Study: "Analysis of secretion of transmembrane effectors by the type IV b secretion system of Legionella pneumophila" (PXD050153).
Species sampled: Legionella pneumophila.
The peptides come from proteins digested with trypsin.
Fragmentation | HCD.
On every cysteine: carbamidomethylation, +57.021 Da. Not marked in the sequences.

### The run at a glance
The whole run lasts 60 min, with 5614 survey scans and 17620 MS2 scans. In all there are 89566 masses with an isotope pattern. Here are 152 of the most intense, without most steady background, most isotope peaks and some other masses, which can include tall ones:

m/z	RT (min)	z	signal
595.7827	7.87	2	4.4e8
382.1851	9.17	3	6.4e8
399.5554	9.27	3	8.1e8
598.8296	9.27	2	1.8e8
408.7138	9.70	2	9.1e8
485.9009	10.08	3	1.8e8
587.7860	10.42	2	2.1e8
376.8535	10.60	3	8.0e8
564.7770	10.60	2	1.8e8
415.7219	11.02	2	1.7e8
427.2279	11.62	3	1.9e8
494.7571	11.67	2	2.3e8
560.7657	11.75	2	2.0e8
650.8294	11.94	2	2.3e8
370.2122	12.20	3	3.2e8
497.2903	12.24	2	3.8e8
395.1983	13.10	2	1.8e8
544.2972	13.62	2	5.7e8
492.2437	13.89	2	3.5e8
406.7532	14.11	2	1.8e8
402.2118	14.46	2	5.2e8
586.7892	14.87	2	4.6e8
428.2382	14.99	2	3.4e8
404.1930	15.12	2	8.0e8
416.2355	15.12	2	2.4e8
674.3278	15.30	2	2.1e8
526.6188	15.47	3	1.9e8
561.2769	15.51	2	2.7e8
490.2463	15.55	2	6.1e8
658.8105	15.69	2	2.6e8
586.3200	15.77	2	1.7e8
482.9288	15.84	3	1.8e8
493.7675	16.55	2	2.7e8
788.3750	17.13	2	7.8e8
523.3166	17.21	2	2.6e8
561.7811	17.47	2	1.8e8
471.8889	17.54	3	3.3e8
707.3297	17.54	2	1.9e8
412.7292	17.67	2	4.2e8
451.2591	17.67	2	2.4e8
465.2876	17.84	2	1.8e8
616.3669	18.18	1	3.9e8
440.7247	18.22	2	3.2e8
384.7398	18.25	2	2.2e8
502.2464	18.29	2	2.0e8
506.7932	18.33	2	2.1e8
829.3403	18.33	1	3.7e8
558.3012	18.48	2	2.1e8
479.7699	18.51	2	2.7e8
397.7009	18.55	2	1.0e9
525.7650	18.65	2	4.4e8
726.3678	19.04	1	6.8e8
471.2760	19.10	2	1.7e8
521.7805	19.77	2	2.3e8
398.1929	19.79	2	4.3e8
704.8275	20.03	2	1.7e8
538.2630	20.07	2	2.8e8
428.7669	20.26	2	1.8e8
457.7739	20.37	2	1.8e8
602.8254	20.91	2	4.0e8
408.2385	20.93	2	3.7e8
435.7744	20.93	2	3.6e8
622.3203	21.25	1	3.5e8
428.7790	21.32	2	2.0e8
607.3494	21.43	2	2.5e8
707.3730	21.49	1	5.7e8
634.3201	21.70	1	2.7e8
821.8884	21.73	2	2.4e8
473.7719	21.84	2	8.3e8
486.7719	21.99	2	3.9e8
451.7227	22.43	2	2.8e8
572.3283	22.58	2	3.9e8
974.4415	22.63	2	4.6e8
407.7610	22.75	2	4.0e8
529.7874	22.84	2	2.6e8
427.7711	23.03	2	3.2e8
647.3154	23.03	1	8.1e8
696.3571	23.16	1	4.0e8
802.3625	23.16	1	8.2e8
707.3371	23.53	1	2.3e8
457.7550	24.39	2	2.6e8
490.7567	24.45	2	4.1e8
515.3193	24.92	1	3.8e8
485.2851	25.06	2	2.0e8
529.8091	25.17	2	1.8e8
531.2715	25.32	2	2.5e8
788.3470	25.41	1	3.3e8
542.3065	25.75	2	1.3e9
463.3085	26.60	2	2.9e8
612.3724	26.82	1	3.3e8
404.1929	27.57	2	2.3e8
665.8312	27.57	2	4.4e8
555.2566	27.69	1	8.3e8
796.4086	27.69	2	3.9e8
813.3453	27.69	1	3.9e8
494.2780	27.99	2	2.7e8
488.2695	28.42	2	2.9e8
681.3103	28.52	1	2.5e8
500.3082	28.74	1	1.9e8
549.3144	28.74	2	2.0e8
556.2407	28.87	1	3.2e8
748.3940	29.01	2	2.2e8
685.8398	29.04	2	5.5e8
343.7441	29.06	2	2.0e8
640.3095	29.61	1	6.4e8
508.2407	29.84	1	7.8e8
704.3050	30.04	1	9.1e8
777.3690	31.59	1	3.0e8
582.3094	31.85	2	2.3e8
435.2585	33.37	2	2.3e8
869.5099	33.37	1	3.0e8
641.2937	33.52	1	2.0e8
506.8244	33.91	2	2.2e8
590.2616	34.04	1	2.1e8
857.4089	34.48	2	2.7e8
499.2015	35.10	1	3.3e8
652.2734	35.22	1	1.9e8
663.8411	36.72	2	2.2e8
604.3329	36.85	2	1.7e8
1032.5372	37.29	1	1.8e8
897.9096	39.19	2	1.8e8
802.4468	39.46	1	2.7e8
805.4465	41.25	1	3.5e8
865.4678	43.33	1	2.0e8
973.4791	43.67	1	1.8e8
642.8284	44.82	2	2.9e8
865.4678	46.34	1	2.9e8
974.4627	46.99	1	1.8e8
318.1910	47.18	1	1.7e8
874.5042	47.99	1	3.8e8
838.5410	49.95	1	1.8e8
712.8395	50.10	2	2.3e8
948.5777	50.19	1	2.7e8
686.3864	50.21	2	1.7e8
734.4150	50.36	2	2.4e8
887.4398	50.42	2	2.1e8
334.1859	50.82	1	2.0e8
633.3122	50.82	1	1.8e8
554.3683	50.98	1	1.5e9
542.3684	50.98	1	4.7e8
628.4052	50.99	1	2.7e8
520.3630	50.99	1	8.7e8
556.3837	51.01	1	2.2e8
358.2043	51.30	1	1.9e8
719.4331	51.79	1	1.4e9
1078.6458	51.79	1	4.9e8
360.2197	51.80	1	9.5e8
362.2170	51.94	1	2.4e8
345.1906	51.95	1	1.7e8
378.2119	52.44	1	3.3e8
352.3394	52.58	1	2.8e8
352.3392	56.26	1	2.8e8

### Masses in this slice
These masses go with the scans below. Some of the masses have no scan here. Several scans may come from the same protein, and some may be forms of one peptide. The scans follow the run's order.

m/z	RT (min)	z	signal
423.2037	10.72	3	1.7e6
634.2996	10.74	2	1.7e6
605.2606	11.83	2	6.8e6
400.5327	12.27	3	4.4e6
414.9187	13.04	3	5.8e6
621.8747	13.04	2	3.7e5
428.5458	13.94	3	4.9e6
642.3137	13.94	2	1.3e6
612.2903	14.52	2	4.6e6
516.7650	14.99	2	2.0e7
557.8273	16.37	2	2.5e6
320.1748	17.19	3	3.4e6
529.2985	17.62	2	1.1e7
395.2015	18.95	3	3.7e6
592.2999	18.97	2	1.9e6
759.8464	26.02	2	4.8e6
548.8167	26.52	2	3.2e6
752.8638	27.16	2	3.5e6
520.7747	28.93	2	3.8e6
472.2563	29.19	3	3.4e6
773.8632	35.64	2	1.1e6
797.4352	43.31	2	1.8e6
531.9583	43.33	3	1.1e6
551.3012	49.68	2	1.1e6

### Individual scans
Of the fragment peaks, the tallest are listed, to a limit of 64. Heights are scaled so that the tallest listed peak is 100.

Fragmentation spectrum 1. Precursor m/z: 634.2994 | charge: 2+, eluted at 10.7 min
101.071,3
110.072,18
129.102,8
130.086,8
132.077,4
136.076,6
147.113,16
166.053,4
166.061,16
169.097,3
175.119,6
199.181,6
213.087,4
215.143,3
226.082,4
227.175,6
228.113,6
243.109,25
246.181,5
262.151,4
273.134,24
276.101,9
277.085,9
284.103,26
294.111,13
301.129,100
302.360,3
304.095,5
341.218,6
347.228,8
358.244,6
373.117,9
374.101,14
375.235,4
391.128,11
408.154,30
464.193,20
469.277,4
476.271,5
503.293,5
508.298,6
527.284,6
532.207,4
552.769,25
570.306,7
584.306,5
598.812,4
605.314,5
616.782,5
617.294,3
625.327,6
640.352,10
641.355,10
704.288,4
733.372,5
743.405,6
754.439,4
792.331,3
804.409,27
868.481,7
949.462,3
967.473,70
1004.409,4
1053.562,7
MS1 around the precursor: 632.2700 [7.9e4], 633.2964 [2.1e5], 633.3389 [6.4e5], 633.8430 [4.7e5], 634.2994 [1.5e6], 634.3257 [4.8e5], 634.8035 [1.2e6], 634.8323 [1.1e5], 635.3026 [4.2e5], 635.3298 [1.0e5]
Fragment annotation: 147.113 (y1), 246.181 (y2), 347.228 (y3), 476.271 (y4), 605.314 (y5), 733.372 (y6), 804.409 (y7), 967.473 (y8), 552.769 (y9^2), 301.129 (b2), 464.193 (b3), 792.331 (b6), 129.102 (y1-H2O), 130.086 (y1-NH3), 949.462 (y8-H2O), 1004.409 (b8-H2O), 273.134 (a2), 101.071 (immonium Q), 110.072 (immonium H), 136.076 (immonium Y)
Top hit: YHYAQEETVK (0.99)
From: Chemiosmotic efflux system protein A-like protein (ceaA, Q8RNQ8)

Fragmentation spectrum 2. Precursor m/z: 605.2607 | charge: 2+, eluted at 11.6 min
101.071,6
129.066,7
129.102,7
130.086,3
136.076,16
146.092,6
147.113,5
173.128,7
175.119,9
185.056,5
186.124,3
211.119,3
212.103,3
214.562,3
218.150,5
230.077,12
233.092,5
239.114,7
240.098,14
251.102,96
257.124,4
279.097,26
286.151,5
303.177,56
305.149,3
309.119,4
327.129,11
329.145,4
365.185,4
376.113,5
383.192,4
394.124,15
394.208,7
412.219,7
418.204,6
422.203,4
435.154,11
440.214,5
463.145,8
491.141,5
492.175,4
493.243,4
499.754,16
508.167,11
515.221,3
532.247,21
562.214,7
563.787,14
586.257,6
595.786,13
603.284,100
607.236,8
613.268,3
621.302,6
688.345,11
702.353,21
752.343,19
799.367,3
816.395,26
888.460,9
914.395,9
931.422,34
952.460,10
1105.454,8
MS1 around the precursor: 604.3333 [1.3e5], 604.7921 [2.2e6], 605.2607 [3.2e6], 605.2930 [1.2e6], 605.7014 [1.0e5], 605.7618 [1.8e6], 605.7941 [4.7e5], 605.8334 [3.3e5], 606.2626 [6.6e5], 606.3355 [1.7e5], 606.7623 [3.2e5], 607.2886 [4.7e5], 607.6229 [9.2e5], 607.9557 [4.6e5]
Fragment annotation: 175.119 (y1), 303.177 (y2), 418.204 (y3), 532.247 (y4), 603.284 (y5), 702.353 (y6), 816.395 (y7), 931.422 (y8), 279.097 (b2), 394.124 (b3), 508.167 (b4), 607.236 (b5), 286.151 (y2-NH3), 515.221 (y4-NH3), 586.257 (y5-NH3), 799.367 (y7-NH3), 914.395 (y8-NH3), 376.113 (b3-H2O), 491.141 (b4-NH3), 251.102 (a2), 230.077 (DN internal), 329.145 (DNV internal), 101.071 (immonium Q), 136.076 (immonium Y)
Top hit: DYDNVANDQR (0.99)
From: Protein translocase subunit SecA (secA, Q5ZVH7)

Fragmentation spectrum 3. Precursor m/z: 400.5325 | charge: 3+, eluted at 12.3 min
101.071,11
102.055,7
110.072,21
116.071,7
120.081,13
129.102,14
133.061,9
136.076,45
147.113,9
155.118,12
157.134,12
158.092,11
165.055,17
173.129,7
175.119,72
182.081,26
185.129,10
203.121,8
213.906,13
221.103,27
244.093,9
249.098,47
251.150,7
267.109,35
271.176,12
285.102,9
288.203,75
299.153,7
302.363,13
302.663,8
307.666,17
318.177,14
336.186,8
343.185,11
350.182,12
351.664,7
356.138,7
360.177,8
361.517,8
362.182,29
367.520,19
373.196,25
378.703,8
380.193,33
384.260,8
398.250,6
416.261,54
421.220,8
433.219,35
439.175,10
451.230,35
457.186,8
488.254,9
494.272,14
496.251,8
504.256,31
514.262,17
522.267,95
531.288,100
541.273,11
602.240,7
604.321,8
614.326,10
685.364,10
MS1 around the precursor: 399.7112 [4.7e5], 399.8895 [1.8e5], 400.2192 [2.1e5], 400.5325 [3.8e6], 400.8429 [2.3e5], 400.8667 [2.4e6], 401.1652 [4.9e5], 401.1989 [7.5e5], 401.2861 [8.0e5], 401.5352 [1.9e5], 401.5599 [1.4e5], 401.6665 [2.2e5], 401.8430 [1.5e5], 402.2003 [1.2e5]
Fragment annotation: 175.119 (y1), 288.203 (y2), 416.261 (y3), 531.288 (y4), 267.109 (b2), 380.193 (b3), 451.230 (b4), 522.267 (b5), 158.092 (y1-NH3), 271.176 (y2-NH3), 398.250 (y3-H2O), 514.262 (y4-NH3), 614.326 (y5-CH4SO), 685.364 (y6-CH4SO), 249.098 (b2-H2O), 362.182 (b3-H2O), 433.219 (b4-H2O), 504.256 (b5-H2O), 102.055 (a1), 494.272 (a5), 157.134 (LA-CO internal), 185.129 (LA internal), 244.093 (DQ internal), 251.150 (HL internal), 101.071 (immonium Q), 110.072 (immonium H)
Top hit: EHLAAM(+15.99)DQLR (0.99)
From: Protein translocase subunit SecA (secA, Q5ZVH7)

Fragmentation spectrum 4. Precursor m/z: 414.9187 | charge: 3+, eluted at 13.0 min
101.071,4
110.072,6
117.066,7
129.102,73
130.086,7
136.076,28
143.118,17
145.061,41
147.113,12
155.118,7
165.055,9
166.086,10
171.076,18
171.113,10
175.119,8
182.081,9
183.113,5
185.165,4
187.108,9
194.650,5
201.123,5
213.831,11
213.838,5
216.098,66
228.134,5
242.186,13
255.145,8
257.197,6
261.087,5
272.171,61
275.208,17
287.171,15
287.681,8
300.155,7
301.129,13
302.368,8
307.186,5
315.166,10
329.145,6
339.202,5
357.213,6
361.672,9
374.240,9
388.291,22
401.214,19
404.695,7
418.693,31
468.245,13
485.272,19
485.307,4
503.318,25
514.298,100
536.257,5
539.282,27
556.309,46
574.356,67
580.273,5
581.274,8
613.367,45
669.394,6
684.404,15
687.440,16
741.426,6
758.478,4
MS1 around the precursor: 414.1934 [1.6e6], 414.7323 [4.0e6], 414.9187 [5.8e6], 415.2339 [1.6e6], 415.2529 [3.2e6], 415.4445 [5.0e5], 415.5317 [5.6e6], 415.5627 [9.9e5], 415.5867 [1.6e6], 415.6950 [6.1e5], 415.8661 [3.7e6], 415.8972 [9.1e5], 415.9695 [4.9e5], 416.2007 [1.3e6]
Fragment annotation: 147.113 (y1), 275.208 (y2), 388.291 (y3), 194.650 (y3^2), 503.318 (y4), 574.356 (y5), 287.681 (y5^2), 687.440 (y6), 758.478 (y7), 357.213 (b3), 485.272 (b4), 556.309 (b5), 669.394 (b6), 129.102 (y1-H2O), 130.086 (y1-NH3), 257.197 (y2-H2O), 485.307 (y4-H2O), 339.202 (b3-H2O), 468.245 (b4-NH3), 539.282 (b5-NH3), 300.155 (LAD internal), 329.145 (EQA internal), 101.071 (immonium Q)
Top hit: KVEQALADIKK (0.99)
From: Chemiosmotic efflux system protein A-like protein (ceaA, Q8RNQ8)

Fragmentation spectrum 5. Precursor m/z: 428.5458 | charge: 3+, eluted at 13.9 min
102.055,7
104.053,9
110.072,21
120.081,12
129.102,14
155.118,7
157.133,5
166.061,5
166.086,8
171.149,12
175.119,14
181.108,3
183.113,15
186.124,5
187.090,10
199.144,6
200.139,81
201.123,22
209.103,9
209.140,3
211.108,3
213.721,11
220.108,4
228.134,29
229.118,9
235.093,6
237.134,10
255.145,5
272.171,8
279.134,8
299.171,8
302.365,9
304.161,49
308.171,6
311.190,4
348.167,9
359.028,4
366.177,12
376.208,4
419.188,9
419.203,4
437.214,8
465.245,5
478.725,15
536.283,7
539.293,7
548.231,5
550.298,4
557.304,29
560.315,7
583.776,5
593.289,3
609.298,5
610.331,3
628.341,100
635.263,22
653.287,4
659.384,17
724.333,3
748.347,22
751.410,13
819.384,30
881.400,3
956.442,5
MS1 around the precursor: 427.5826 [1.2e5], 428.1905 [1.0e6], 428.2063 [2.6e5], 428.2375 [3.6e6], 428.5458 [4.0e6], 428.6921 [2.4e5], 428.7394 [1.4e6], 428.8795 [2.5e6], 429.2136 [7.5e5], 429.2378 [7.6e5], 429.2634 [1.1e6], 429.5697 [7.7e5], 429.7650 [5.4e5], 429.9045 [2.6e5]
Fragment annotation: 175.119 (y1), 304.161 (y2), 419.188 (y3), 548.231 (y4), 635.263 (y5), 748.347 (y6), 819.384 (y7), 956.442 (y8), 478.725 (y8^2), 229.118 (b2), 465.245 (b4), 536.283 (b5), 583.776 (y10-H2O^2), 211.108 (b2-H2O), 201.123 (a2), 308.171 (VHA internal), 348.167 (EVH-H2O internal), 366.177 (EVH internal), 437.214 (EVHA internal), 102.055 (immonium E), 110.072 (immonium H)
Top hit: VEVHALSEDER (0.99)
From: Chemiosmotic efflux system protein A-like protein (ceaA, Q8RNQ8)

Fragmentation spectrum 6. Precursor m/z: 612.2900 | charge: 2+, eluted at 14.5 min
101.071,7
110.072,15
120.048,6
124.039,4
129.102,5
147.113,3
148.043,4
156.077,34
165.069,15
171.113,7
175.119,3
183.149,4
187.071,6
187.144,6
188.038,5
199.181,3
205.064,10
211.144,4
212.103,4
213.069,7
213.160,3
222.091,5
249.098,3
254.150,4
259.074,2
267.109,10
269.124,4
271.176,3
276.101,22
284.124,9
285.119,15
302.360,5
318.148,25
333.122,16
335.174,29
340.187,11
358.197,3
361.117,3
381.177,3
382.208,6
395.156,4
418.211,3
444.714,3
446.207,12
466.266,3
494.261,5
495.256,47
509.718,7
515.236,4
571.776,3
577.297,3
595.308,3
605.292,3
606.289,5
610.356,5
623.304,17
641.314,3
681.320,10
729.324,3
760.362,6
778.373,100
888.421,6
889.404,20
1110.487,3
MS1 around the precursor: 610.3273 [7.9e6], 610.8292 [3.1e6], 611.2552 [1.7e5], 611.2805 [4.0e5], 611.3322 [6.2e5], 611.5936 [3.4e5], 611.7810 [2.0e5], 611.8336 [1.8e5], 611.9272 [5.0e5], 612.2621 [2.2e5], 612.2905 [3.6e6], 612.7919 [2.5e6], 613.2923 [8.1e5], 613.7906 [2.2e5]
Fragment annotation: 156.077 (y1), 285.119 (y2), 495.256 (y4), 681.320 (y6), 778.373 (y7), 1110.487 (y10), 171.113 (b2), 318.148 (b3), 446.207 (b4), 729.324 (b7), 267.109 (y2-H2O), 606.289 (y5-H2O), 760.362 (y7-H2O), 888.421 (y8-H2O), 889.404 (y8-NH3), 444.714 (y8-H2O^2), 254.150 (b3-CH4SO), 382.208 (b4-CH4SO), 418.211 (a4), 183.149 (PI-CO internal), 187.071 (GE internal), 205.064 (GM(+15.99) internal), 211.144 (PI internal), 276.101 (M(+15.99)Q internal), 284.124 (PGE internal), 333.122 (GM(+15.99)Q internal), 340.187 (EPI internal), 381.177 (PGEP internal), 494.261 (PGEPI internal), 623.304 (PGEPIE internal), 101.071 (immonium Q), 110.072 (immonium H)
Top hit: LGM(+15.99)QPGEPIEH (0.99)
From: Protein translocase subunit SecA (secA, Q5ZVH7)

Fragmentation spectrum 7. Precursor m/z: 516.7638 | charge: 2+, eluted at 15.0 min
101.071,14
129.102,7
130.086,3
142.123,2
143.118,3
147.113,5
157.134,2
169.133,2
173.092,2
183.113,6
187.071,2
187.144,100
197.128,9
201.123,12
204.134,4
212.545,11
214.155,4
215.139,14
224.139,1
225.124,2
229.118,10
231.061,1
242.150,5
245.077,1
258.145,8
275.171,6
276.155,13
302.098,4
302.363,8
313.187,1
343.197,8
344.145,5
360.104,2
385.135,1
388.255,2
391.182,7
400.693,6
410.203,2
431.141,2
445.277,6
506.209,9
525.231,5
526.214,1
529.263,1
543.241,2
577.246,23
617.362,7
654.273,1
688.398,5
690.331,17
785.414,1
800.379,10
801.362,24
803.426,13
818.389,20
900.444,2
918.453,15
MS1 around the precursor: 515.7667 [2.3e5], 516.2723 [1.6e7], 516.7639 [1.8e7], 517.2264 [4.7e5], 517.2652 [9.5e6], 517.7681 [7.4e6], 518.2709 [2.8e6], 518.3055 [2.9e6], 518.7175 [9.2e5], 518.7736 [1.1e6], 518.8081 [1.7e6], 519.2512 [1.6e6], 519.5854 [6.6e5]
Fragment annotation: 147.113 (y1), 276.155 (y2), 391.182 (y3), 506.209 (y4), 577.246 (y5), 690.331 (y6), 818.389 (y7), 215.139 (b2), 343.197 (b3), 129.102 (y1-H2O), 130.086 (y1-NH3), 258.145 (y2-H2O), 800.379 (y7-H2O), 801.362 (y7-NH3), 400.693 (y7-H2O^2), 197.128 (b2-H2O), 187.144 (a2), 187.071 (AD internal), 214.155 (IQ-CO internal), 231.061 (DD internal), 242.150 (IQ internal), 245.077 (DE internal), 302.098 (ADD internal), 313.187 (QIA internal), 360.104 (DDE internal), 431.141 (ADDE internal), 101.071 (immonium Q)
Top hit: TIQIADDEK (0.99)
From: SPOR domain-containing protein (JBJ86_07560, A0A2S6F6M3)

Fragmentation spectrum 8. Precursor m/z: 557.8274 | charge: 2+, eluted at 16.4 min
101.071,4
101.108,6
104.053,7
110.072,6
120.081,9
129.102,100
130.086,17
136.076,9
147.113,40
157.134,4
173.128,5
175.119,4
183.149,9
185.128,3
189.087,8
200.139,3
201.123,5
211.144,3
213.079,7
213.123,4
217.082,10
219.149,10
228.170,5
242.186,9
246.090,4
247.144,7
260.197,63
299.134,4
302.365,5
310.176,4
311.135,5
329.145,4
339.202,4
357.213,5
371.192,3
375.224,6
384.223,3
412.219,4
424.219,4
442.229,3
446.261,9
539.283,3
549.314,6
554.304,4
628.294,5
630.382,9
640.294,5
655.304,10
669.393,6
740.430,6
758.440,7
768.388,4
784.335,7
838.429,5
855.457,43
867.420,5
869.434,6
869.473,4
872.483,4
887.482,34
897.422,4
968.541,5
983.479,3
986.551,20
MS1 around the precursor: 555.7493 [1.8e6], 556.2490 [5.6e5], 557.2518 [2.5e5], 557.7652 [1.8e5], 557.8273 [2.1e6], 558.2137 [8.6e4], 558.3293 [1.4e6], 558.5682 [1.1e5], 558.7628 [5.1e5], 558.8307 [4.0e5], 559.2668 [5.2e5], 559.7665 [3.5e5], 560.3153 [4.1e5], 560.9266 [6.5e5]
Against scan 4, this peptide measures about 128.09 Da lighter. Shared peaks include scan 4's b3, b6 and y1. Moved by the same mass: scan 4's y3 to 260.197 (y2 here), y4 to 375.224 (y3 here), y5 to 446.261 (y4 here), y7 to 630.382 (y6 here).
Fragment annotation: 147.113 (y1), 260.197 (y2), 375.224 (y3), 446.261 (y4), 630.382 (y6), 758.440 (y7), 887.482 (y8), 986.551 (y9), 228.170 (b2), 357.213 (b3), 669.393 (b6), 740.430 (b7), 855.457 (b8), 968.541 (b9), 129.102 (y1-H2O), 130.086 (y1-NH3), 242.186 (y2-H2O), 869.473 (y8-H2O), 211.144 (b2-NH3), 339.202 (b3-H2O), 539.283 (b5-NH3), 838.429 (b8-NH3), 101.108 (a1), 549.314 (prec-NH3^2), 157.134 (AL-CO internal), 185.128 (AL internal), 311.135 (EQA-H2O internal), 329.145 (EQA internal), 371.192 (ALAD internal), 384.223 (QALA internal), 442.229 (EQAL internal), 101.071 (immonium Q)
Top hit: KVEQALADIK (0.99)
From: Chemiosmotic efflux system protein A-like protein (ceaA, Q8RNQ8)

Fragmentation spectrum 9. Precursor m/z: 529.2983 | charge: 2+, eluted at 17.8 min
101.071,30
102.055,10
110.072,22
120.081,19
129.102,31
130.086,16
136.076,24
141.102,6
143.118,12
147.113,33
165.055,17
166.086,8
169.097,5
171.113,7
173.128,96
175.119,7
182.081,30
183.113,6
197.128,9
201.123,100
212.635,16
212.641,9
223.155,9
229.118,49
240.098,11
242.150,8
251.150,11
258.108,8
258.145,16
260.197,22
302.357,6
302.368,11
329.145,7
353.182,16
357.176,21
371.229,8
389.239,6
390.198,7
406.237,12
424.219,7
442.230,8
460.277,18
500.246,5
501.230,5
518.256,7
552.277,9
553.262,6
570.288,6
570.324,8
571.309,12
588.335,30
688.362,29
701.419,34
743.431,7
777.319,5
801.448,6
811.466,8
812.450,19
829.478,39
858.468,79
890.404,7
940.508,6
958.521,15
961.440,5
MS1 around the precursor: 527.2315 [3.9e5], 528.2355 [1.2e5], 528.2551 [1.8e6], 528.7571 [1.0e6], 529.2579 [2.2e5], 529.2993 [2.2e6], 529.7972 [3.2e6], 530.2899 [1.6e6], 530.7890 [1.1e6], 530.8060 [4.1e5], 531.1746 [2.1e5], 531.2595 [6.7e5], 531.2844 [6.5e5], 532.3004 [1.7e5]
Fragment annotation: 147.113 (y1), 260.197 (y2), 389.239 (y3), 701.419 (y6), 829.478 (y7), 958.521 (y8), 229.118 (b2), 357.176 (b3), 129.102 (y1-H2O), 130.086 (y1-NH3), 371.229 (y3-H2O), 811.466 (y7-H2O), 812.450 (y7-NH3), 406.237 (y7-H2O^2), 940.508 (y8-H2O), 201.123 (a2), 329.145 (EQA internal), 442.230 (EQAL internal), 101.071 (immonium Q), 102.055 (immonium E)
Top hit: VEQALQEIK (0.75)
From: a variant or close relative of Chemiosmotic efflux system protein A-like protein (ceaA, Q8RNQ8), if the peptide is right

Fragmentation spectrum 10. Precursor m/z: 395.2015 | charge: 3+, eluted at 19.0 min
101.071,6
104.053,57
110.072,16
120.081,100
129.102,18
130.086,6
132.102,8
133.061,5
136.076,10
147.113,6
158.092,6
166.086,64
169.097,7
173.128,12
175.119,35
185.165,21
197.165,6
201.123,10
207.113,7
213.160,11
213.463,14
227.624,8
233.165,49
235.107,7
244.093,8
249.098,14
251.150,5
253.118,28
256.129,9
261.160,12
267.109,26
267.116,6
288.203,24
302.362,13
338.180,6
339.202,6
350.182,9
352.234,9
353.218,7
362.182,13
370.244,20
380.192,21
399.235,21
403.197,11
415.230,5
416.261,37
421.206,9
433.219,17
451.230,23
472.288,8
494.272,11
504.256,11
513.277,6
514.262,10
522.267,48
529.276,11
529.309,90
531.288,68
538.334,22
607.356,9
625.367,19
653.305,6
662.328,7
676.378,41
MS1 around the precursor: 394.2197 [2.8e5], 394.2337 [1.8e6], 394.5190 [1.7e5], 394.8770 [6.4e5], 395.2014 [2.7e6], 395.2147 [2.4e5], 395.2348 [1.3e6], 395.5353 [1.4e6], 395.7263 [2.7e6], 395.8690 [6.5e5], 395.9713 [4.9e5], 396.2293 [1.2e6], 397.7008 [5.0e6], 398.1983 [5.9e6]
Against scan 3, this peptide measures about 15.99 Da lighter. Shared peaks include that scan's b2, b3, b4, b5, y1, y2, y3 and y4.
Fragment annotation: 175.119 (y1), 288.203 (y2), 416.261 (y3), 531.288 (y4), 662.328 (y5), 267.109 (b2), 380.192 (b3), 451.230 (b4), 522.267 (b5), 653.305 (b6), 158.092 (y1-NH3), 399.235 (y3-NH3), 513.277 (y4-H2O), 514.262 (y4-NH3), 249.098 (b2-H2O), 362.182 (b3-H2O), 433.219 (b4-H2O), 504.256 (b5-H2O), 494.272 (a5), 101.071 (immonium Q), 104.053 (immonium M), 110.072 (immonium H)
Top hit: EHLAAMDQLR (0.99)
From: Protein translocase subunit SecA (secA, Q5ZVH7)

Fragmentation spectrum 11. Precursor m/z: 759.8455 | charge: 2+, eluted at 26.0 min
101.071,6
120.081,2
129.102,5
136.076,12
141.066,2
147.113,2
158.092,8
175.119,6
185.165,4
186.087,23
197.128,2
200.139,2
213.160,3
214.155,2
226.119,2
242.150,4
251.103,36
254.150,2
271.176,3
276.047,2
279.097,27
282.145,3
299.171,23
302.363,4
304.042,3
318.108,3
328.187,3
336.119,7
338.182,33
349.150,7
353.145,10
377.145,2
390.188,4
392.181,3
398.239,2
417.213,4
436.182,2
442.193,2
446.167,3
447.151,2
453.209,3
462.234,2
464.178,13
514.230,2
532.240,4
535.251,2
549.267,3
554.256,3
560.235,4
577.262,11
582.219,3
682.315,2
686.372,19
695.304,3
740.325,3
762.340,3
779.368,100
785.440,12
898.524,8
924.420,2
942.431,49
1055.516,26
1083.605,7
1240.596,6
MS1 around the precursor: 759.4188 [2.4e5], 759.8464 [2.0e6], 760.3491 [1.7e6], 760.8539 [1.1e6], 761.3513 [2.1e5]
Fragment annotation: 175.119 (y1), 338.182 (y2), 453.209 (y3), 554.256 (y4), 682.315 (y5), 779.368 (y6), 390.188 (y6^2), 942.431 (y7), 1055.516 (y8), 1240.596 (y10), 279.097 (b2), 336.119 (b3), 464.178 (b4), 577.262 (b5), 740.325 (b6), 158.092 (y1-NH3), 436.182 (y3-NH3), 762.340 (y6-NH3), 924.420 (y7-H2O), 318.108 (b3-H2O), 446.167 (b4-H2O), 447.151 (b4-NH3), 560.235 (b5-NH3), 251.103 (a2), 549.267 (a5), 186.087 (GQ internal), 214.155 (QL-CO internal), 226.119 (PQ internal), 242.150 (QL internal), 299.171 (GQL internal), 349.150 (YGQ internal), 442.193 (PQTD internal), 462.234 (YGQL internal), 101.071 (immonium Q), 136.076 (immonium Y)
Top hit: DYGQLYPQTDYR (0.99)
From: SPOR domain-containing protein (JBJ86_07560, A0A2S6F6M3)

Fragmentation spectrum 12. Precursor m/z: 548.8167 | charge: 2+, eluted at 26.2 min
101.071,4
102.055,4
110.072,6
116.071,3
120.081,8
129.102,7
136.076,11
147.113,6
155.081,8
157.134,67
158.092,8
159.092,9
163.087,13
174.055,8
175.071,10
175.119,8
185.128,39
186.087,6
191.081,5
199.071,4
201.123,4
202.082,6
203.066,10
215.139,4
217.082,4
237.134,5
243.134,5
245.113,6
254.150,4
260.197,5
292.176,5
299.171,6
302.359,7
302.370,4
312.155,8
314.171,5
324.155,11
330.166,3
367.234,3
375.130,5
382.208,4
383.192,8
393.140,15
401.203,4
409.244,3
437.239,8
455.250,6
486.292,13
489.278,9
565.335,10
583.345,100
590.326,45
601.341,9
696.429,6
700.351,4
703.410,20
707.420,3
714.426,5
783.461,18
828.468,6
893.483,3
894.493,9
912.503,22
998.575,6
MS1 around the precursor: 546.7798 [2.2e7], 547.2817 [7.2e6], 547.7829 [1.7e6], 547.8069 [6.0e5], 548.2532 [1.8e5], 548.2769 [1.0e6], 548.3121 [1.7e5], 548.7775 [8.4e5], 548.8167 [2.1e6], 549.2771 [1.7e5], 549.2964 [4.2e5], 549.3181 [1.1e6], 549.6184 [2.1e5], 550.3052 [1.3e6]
Fragment annotation: 147.113 (y1), 260.197 (y2), 486.292 (y4), 583.345 (y5), 292.176 (y5^2), 696.429 (y6), 783.461 (y7), 912.503 (y8), 185.128 (b2), 314.171 (b3), 401.203 (b4), 129.102 (y1-H2O), 565.335 (y5-H2O), 894.493 (y8-H2O), 383.192 (b4-H2O), 157.134 (a2), 199.071 (ES-H2O internal), 201.123 (SL internal), 215.139 (LE-CO internal), 217.082 (ES internal), 243.134 (LE internal), 312.155 (LES-H2O internal), 324.155 (PPE internal), 330.166 (LES internal), 437.239 (LPPE internal), 102.055 (immonium E)
Top hit: ALESLPPEIK (0.99)
From: SPOR domain-containing protein (JBJ86_07560, A0A2S6F6M3)

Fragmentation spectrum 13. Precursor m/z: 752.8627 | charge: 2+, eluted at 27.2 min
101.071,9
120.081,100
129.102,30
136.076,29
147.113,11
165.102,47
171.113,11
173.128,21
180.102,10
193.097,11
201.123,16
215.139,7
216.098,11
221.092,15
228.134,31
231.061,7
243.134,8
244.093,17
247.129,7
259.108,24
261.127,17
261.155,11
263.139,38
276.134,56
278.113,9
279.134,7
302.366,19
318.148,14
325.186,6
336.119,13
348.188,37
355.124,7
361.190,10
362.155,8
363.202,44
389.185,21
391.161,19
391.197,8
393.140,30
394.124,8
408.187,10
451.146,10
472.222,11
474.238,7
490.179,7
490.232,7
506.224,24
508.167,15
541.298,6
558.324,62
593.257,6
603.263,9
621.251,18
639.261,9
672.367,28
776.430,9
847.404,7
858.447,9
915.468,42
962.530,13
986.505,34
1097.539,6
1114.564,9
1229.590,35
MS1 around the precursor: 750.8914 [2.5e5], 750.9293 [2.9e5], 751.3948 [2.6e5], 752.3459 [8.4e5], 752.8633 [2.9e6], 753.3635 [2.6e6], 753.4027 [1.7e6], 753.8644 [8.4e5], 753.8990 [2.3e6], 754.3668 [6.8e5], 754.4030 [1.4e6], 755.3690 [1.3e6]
Fragment annotation: 147.113 (y1), 261.155 (y2), 348.188 (y3), 558.324 (y5), 672.367 (y6), 858.447 (y7), 915.468 (y8), 986.505 (y9), 1114.564 (y10), 1229.590 (y11), 276.134 (b2), 391.161 (b3), 129.102 (y1-H2O), 541.298 (y5-NH3), 1097.539 (y10-NH3), 259.108 (b2-NH3), 173.128 (IS-CO internal), 201.123 (IS internal), 216.098 (QD-CO internal), 244.093 (QD internal), 325.186 (NPI internal), 101.071 (immonium Q), 120.081 (immonium F)
Top hit: FQDQAGWNPISNK (0.99)
From: Type II secretion system protein H (JBK99_05350, A0AAN5T9Q4)

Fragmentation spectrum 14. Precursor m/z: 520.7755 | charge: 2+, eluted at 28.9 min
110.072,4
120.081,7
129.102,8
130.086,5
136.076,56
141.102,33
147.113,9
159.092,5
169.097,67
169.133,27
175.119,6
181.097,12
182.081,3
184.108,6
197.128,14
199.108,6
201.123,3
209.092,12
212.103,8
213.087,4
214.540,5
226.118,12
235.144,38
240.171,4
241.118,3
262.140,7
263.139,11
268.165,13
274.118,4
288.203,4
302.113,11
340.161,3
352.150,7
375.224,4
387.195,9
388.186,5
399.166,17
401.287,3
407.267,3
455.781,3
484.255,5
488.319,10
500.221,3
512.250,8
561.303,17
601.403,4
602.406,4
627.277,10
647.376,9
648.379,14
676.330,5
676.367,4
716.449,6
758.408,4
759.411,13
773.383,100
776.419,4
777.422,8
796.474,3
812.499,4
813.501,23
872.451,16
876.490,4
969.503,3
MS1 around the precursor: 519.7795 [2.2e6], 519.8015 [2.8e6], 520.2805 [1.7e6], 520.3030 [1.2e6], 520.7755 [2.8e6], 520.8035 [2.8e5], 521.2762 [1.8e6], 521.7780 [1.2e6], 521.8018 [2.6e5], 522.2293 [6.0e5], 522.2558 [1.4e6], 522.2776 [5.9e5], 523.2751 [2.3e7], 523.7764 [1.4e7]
Fragment annotation: 147.113 (y1), 262.140 (y2), 375.224 (y3), 561.303 (y4), 676.330 (y5), 773.383 (y6), 387.195 (y6^2), 872.451 (y7), 969.503 (y8), 169.097 (b2), 268.165 (b3), 129.102 (y1-H2O), 130.086 (y1-NH3), 141.102 (a2), 240.171 (a3), 399.166 (PDW internal), 512.250 (PDWI internal), 627.277 (PDWID internal), 159.092 (immonium W)
Top hit: APVPDWIDK (0.99)
From: Protein translocase subunit SecA (secA, Q5ZVH7)

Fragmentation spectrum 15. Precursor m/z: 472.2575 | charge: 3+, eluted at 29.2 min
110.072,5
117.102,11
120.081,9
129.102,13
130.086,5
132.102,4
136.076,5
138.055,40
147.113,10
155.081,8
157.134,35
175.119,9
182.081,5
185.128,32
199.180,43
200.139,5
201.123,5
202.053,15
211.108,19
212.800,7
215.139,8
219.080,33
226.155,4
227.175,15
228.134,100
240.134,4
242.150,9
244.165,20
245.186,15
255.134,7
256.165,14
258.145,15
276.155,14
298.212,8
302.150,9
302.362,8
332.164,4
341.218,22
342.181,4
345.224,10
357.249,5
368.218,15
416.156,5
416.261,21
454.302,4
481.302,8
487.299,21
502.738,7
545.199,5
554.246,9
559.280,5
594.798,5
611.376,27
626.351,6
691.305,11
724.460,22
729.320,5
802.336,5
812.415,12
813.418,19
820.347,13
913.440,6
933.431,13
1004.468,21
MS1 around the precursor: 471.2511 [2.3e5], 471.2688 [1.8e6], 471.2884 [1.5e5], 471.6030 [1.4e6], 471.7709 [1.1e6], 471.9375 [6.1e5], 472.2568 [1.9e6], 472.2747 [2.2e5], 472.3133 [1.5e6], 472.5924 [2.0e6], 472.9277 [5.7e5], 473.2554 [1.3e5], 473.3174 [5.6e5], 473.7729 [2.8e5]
Fragment annotation: 147.113 (y1), 276.155 (y2), 554.246 (y4), 691.305 (y5), 820.347 (y6), 933.431 (y7), 1004.468 (y8), 502.738 (y8^2), 559.280 (y9^2), 594.798 (y10^2), 227.175 (b2), 298.212 (b3), 724.460 (b7), 129.102 (y1-H2O), 130.086 (y1-NH3), 258.145 (y2-H2O), 802.336 (y6-H2O), 199.180 (a2), 256.165 (ALA internal), 416.156 (HYD internal), 545.199 (EHYD internal), 110.072 (immonium H), 136.076 (immonium Y)
Top hit: ILALAIEHYDEK (0.99)
From: Protein translocase subunit SecA (secA, Q5ZVH7)
Probable co-eluting peptide: KPDLTAADLAAAVR (3+, m/z 471.27): 175.119 (y1), 226.155 (b2), 345.224 (y3), 416.261 (y4), 487.299 (y5), 626.351 (b6), 812.415 (b8)

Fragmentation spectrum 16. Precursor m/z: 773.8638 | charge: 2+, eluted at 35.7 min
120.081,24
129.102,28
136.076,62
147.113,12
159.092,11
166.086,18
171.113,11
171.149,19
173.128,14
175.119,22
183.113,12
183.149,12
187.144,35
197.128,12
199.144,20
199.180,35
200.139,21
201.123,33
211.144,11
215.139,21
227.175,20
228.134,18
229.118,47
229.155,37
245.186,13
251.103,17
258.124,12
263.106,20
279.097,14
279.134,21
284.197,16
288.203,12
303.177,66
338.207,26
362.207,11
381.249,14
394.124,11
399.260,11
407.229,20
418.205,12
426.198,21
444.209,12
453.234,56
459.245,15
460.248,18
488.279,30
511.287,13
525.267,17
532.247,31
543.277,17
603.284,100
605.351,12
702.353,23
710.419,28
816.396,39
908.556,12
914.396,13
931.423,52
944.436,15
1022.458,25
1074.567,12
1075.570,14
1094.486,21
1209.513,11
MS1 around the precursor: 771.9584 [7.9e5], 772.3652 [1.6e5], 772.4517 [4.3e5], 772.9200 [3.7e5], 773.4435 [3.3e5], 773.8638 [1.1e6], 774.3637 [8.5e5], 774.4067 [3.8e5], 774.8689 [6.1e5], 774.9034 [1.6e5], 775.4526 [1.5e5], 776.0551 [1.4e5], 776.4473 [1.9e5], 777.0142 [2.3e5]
Compared with scan 2, the neutral mass is about 337.21 Da heavier. Shared peaks include that scan's y1, y2, y3, y4, y5, y6, y7 and y8. Moved by the same mass: scan 2's b5 to 944.436 (b8 here).
Fragment annotation: 175.119 (y1), 303.177 (y2), 418.205 (y3), 532.247 (y4), 603.284 (y5), 702.353 (y6), 816.396 (y7), 931.423 (y8), 1094.486 (y9), 1209.513 (y10), 338.207 (b3), 453.234 (b4), 944.436 (b8), 914.396 (y8-NH3), 197.128 (a2), 394.124 (DYD internal), 136.076 (immonium Y)
Top hit: (-17.03)-QLLDYDNVANDQR (0.99)
From: Protein translocase subunit SecA (secA, Q5ZVH7)

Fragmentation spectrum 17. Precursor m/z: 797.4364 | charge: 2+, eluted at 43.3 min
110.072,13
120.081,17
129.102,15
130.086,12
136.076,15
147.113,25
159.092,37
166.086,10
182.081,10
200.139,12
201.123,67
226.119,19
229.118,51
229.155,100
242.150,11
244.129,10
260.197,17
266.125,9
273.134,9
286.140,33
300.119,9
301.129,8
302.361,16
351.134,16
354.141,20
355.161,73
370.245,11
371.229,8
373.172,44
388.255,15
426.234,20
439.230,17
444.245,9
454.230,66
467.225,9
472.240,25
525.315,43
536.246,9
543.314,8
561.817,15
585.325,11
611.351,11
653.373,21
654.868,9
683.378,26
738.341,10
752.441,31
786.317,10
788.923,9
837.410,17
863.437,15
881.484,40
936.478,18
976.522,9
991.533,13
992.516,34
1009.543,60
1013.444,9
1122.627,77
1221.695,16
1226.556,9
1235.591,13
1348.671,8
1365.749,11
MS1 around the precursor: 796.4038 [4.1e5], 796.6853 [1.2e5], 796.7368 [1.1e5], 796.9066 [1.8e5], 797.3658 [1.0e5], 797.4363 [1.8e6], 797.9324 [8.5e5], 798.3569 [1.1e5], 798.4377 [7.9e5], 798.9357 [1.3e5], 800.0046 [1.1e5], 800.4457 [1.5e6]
Fragment annotation: 147.113 (y1), 260.197 (y2), 388.255 (y3), 525.315 (y4), 653.373 (y5), 752.441 (y6), 881.484 (y7), 1009.543 (y8), 1122.627 (y9), 561.817 (y9^2), 1221.695 (y10), 611.351 (y10^2), 654.868 (y11^2), 1365.749 (y12), 683.378 (y12^2), 229.118 (b2), 286.140 (b3), 373.172 (b4), 472.240 (b5), 585.325 (b6), 129.102 (y1-H2O), 130.086 (y1-NH3), 370.245 (y3-H2O), 371.229 (y3-NH3), 991.533 (y8-H2O), 992.516 (y8-NH3), 355.161 (b4-H2O), 454.230 (b5-H2O), 201.123 (a2), 444.245 (a5), 788.923 (prec-NH3^2), 226.119 (GSV-H2O internal), 242.150 (IQ internal), 244.129 (GSV internal), 266.125 (QH internal), 110.072 (immonium H)
Top hit: DLGSVIQEVQHQIK (0.99)
From: Chemiosmotic efflux system protein A-like protein (ceaA, Q8RNQ8)

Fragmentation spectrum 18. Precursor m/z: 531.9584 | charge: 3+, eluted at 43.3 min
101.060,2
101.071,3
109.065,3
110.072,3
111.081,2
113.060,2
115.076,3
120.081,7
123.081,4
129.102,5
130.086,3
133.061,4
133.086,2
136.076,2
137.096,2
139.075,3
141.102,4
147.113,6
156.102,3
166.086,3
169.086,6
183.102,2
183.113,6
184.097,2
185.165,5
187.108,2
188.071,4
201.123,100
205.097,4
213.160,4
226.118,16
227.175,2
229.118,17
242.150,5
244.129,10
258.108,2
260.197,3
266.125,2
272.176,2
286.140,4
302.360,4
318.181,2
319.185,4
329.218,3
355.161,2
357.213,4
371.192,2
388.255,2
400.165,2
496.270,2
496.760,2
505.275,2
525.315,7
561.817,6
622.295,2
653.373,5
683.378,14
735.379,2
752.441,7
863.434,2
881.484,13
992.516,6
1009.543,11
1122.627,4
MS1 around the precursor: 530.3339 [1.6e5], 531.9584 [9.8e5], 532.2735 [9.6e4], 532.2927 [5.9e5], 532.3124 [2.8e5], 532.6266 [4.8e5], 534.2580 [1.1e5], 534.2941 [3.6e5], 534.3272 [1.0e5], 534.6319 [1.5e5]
Same neutral mass as scan 17, in a different charge state and at about the same time. Recurring here: scan 17's y4, y5, y6, y7, y8, y9, y9^2 and y12^2.
Fragment annotation: 147.113 (y1), 260.197 (y2), 388.255 (y3), 525.315 (y4), 653.373 (y5), 752.441 (y6), 881.484 (y7), 1009.543 (y8), 505.275 (y8^2), 1122.627 (y9), 561.817 (y9^2), 683.378 (y12^2), 229.118 (b2), 286.140 (b3), 129.102 (y1-H2O), 130.086 (y1-NH3), 992.516 (y8-NH3), 496.270 (y8-H2O^2), 496.760 (y8-NH3^2), 355.161 (b4-H2O), 201.123 (a2), 185.165 (VI-CO internal), 187.108 (SV internal), 213.160 (VI internal), 226.118 (GSV-H2O internal), 242.150 (IQ internal), 244.129 (GSV internal), 258.108 (QE internal), 266.125 (QH internal), 357.213 (LGSV internal), 371.192 (IQE internal), 101.071 (immonium Q), 110.072 (immonium H)
Top hit: DLGSVIQEVQHQIK (0.99)
From: Chemiosmotic efflux system protein A-like protein (ceaA, Q8RNQ8)

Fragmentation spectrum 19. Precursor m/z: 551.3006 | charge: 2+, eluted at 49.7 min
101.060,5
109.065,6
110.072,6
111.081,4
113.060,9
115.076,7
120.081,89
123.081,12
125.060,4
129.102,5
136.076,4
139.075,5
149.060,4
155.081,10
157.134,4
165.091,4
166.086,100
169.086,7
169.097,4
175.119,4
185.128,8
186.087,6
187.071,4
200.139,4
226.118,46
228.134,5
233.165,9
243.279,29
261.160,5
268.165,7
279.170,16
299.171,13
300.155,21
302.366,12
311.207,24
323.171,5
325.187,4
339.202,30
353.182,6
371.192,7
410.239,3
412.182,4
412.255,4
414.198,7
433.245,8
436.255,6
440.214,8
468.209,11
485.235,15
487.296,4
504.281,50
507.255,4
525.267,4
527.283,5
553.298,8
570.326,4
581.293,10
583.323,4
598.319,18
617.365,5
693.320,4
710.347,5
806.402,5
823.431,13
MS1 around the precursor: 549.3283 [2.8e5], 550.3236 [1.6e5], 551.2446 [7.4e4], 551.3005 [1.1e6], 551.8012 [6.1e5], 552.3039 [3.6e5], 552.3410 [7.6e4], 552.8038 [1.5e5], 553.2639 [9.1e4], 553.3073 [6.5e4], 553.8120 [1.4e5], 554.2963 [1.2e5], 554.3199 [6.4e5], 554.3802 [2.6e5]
Fragment annotation: 166.086 (y1), 279.170 (y2), 504.281 (y5), 617.365 (y6), 187.071 (b2), 300.155 (b3), 371.192 (b4), 485.235 (b5), 598.319 (b6), 823.431 (b9), 261.160 (y2-H2O), 353.182 (b4-H2O), 468.209 (b5-NH3), 581.293 (b6-NH3), 806.402 (b9-NH3), 570.326 (a6), 155.081 (PG internal), 157.134 (LA-CO internal), 185.128 (LA internal), 186.087 (AN internal), 200.139 (NI-CO internal), 226.118 (PGA internal), 228.134 (NI internal), 268.165 (IPG internal), 299.171 (LAN internal), 325.187 (NIP internal), 339.202 (IPGA internal), 412.255 (LANI internal), 414.198 (DLAN internal), 120.081 (immonium F)
Top hit: ADLANIPGALF (0.99)
From: Chemiosmotic efflux system protein A-like protein (ceaA, Q8RNQ8)

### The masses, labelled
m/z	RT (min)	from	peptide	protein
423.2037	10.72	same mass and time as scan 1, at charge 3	YHYAQEETVK	ceaA
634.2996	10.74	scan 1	YHYAQEETVK	ceaA
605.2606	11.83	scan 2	DYDNVANDQR	secA
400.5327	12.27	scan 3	EHLAAM(+15.99)DQLR	secA
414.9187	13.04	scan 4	KVEQALADIKK	ceaA
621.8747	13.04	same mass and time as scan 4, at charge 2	KVEQALADIKK	ceaA
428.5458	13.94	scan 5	VEVHALSEDER	ceaA
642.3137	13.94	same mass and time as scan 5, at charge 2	VEVHALSEDER	ceaA
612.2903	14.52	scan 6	LGM(+15.99)QPGEPIEH	secA
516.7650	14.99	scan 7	TIQIADDEK	SPOR domain-containing protein (A0A2S6F6M3)
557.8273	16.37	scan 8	KVEQALADIK	ceaA
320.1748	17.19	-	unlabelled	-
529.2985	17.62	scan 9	VEQALQEIK (uncertain)	a variant or close relative of ceaA, if the peptide is right
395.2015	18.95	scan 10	EHLAAMDQLR	secA
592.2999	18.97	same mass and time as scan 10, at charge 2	EHLAAMDQLR	secA
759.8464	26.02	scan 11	DYGQLYPQTDYR	SPOR domain-containing protein (A0A2S6F6M3)
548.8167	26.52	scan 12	ALESLPPEIK	SPOR domain-containing protein (A0A2S6F6M3)
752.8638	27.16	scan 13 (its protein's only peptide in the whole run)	FQDQAGWNPISNK	Type II secretion system protein H (A0AAN5T9Q4) (rests on one peptide)
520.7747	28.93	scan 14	APVPDWIDK	secA
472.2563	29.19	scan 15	ILALAIEHYDEK	secA
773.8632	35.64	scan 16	(-17.03)-QLLDYDNVANDQR	secA
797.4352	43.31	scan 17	DLGSVIQEVQHQIK	ceaA
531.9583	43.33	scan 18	DLGSVIQEVQHQIK	ceaA
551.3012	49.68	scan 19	ADLANIPGALF	ceaA

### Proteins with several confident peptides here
- Scans 1, 4, 5, 8, 17, 18 and 19: 6 peptides of Chemiosmotic efflux system protein A-like protein (ceaA, Q8RNQ8). These scans cover residues 300-310, 510-530, 670-680 and 857-870 of its 1066 residues. Scan 9 may belong here too.
- Scans 2, 3, 6, 10, 14, 15 and 16: 6 peptides of Protein translocase subunit SecA (secA, Q5ZVH7). These scans cover residues 606-616, 640-652, 714-722, 735-746 and 773-782 of its 896 residues.
- Scans 7, 11 and 12: 3 peptides of SPOR domain-containing protein (JBJ86_07560, A0A2S6F6M3). These scans cover residues 38-49, 97-105 and 151-160 of its 177 residues.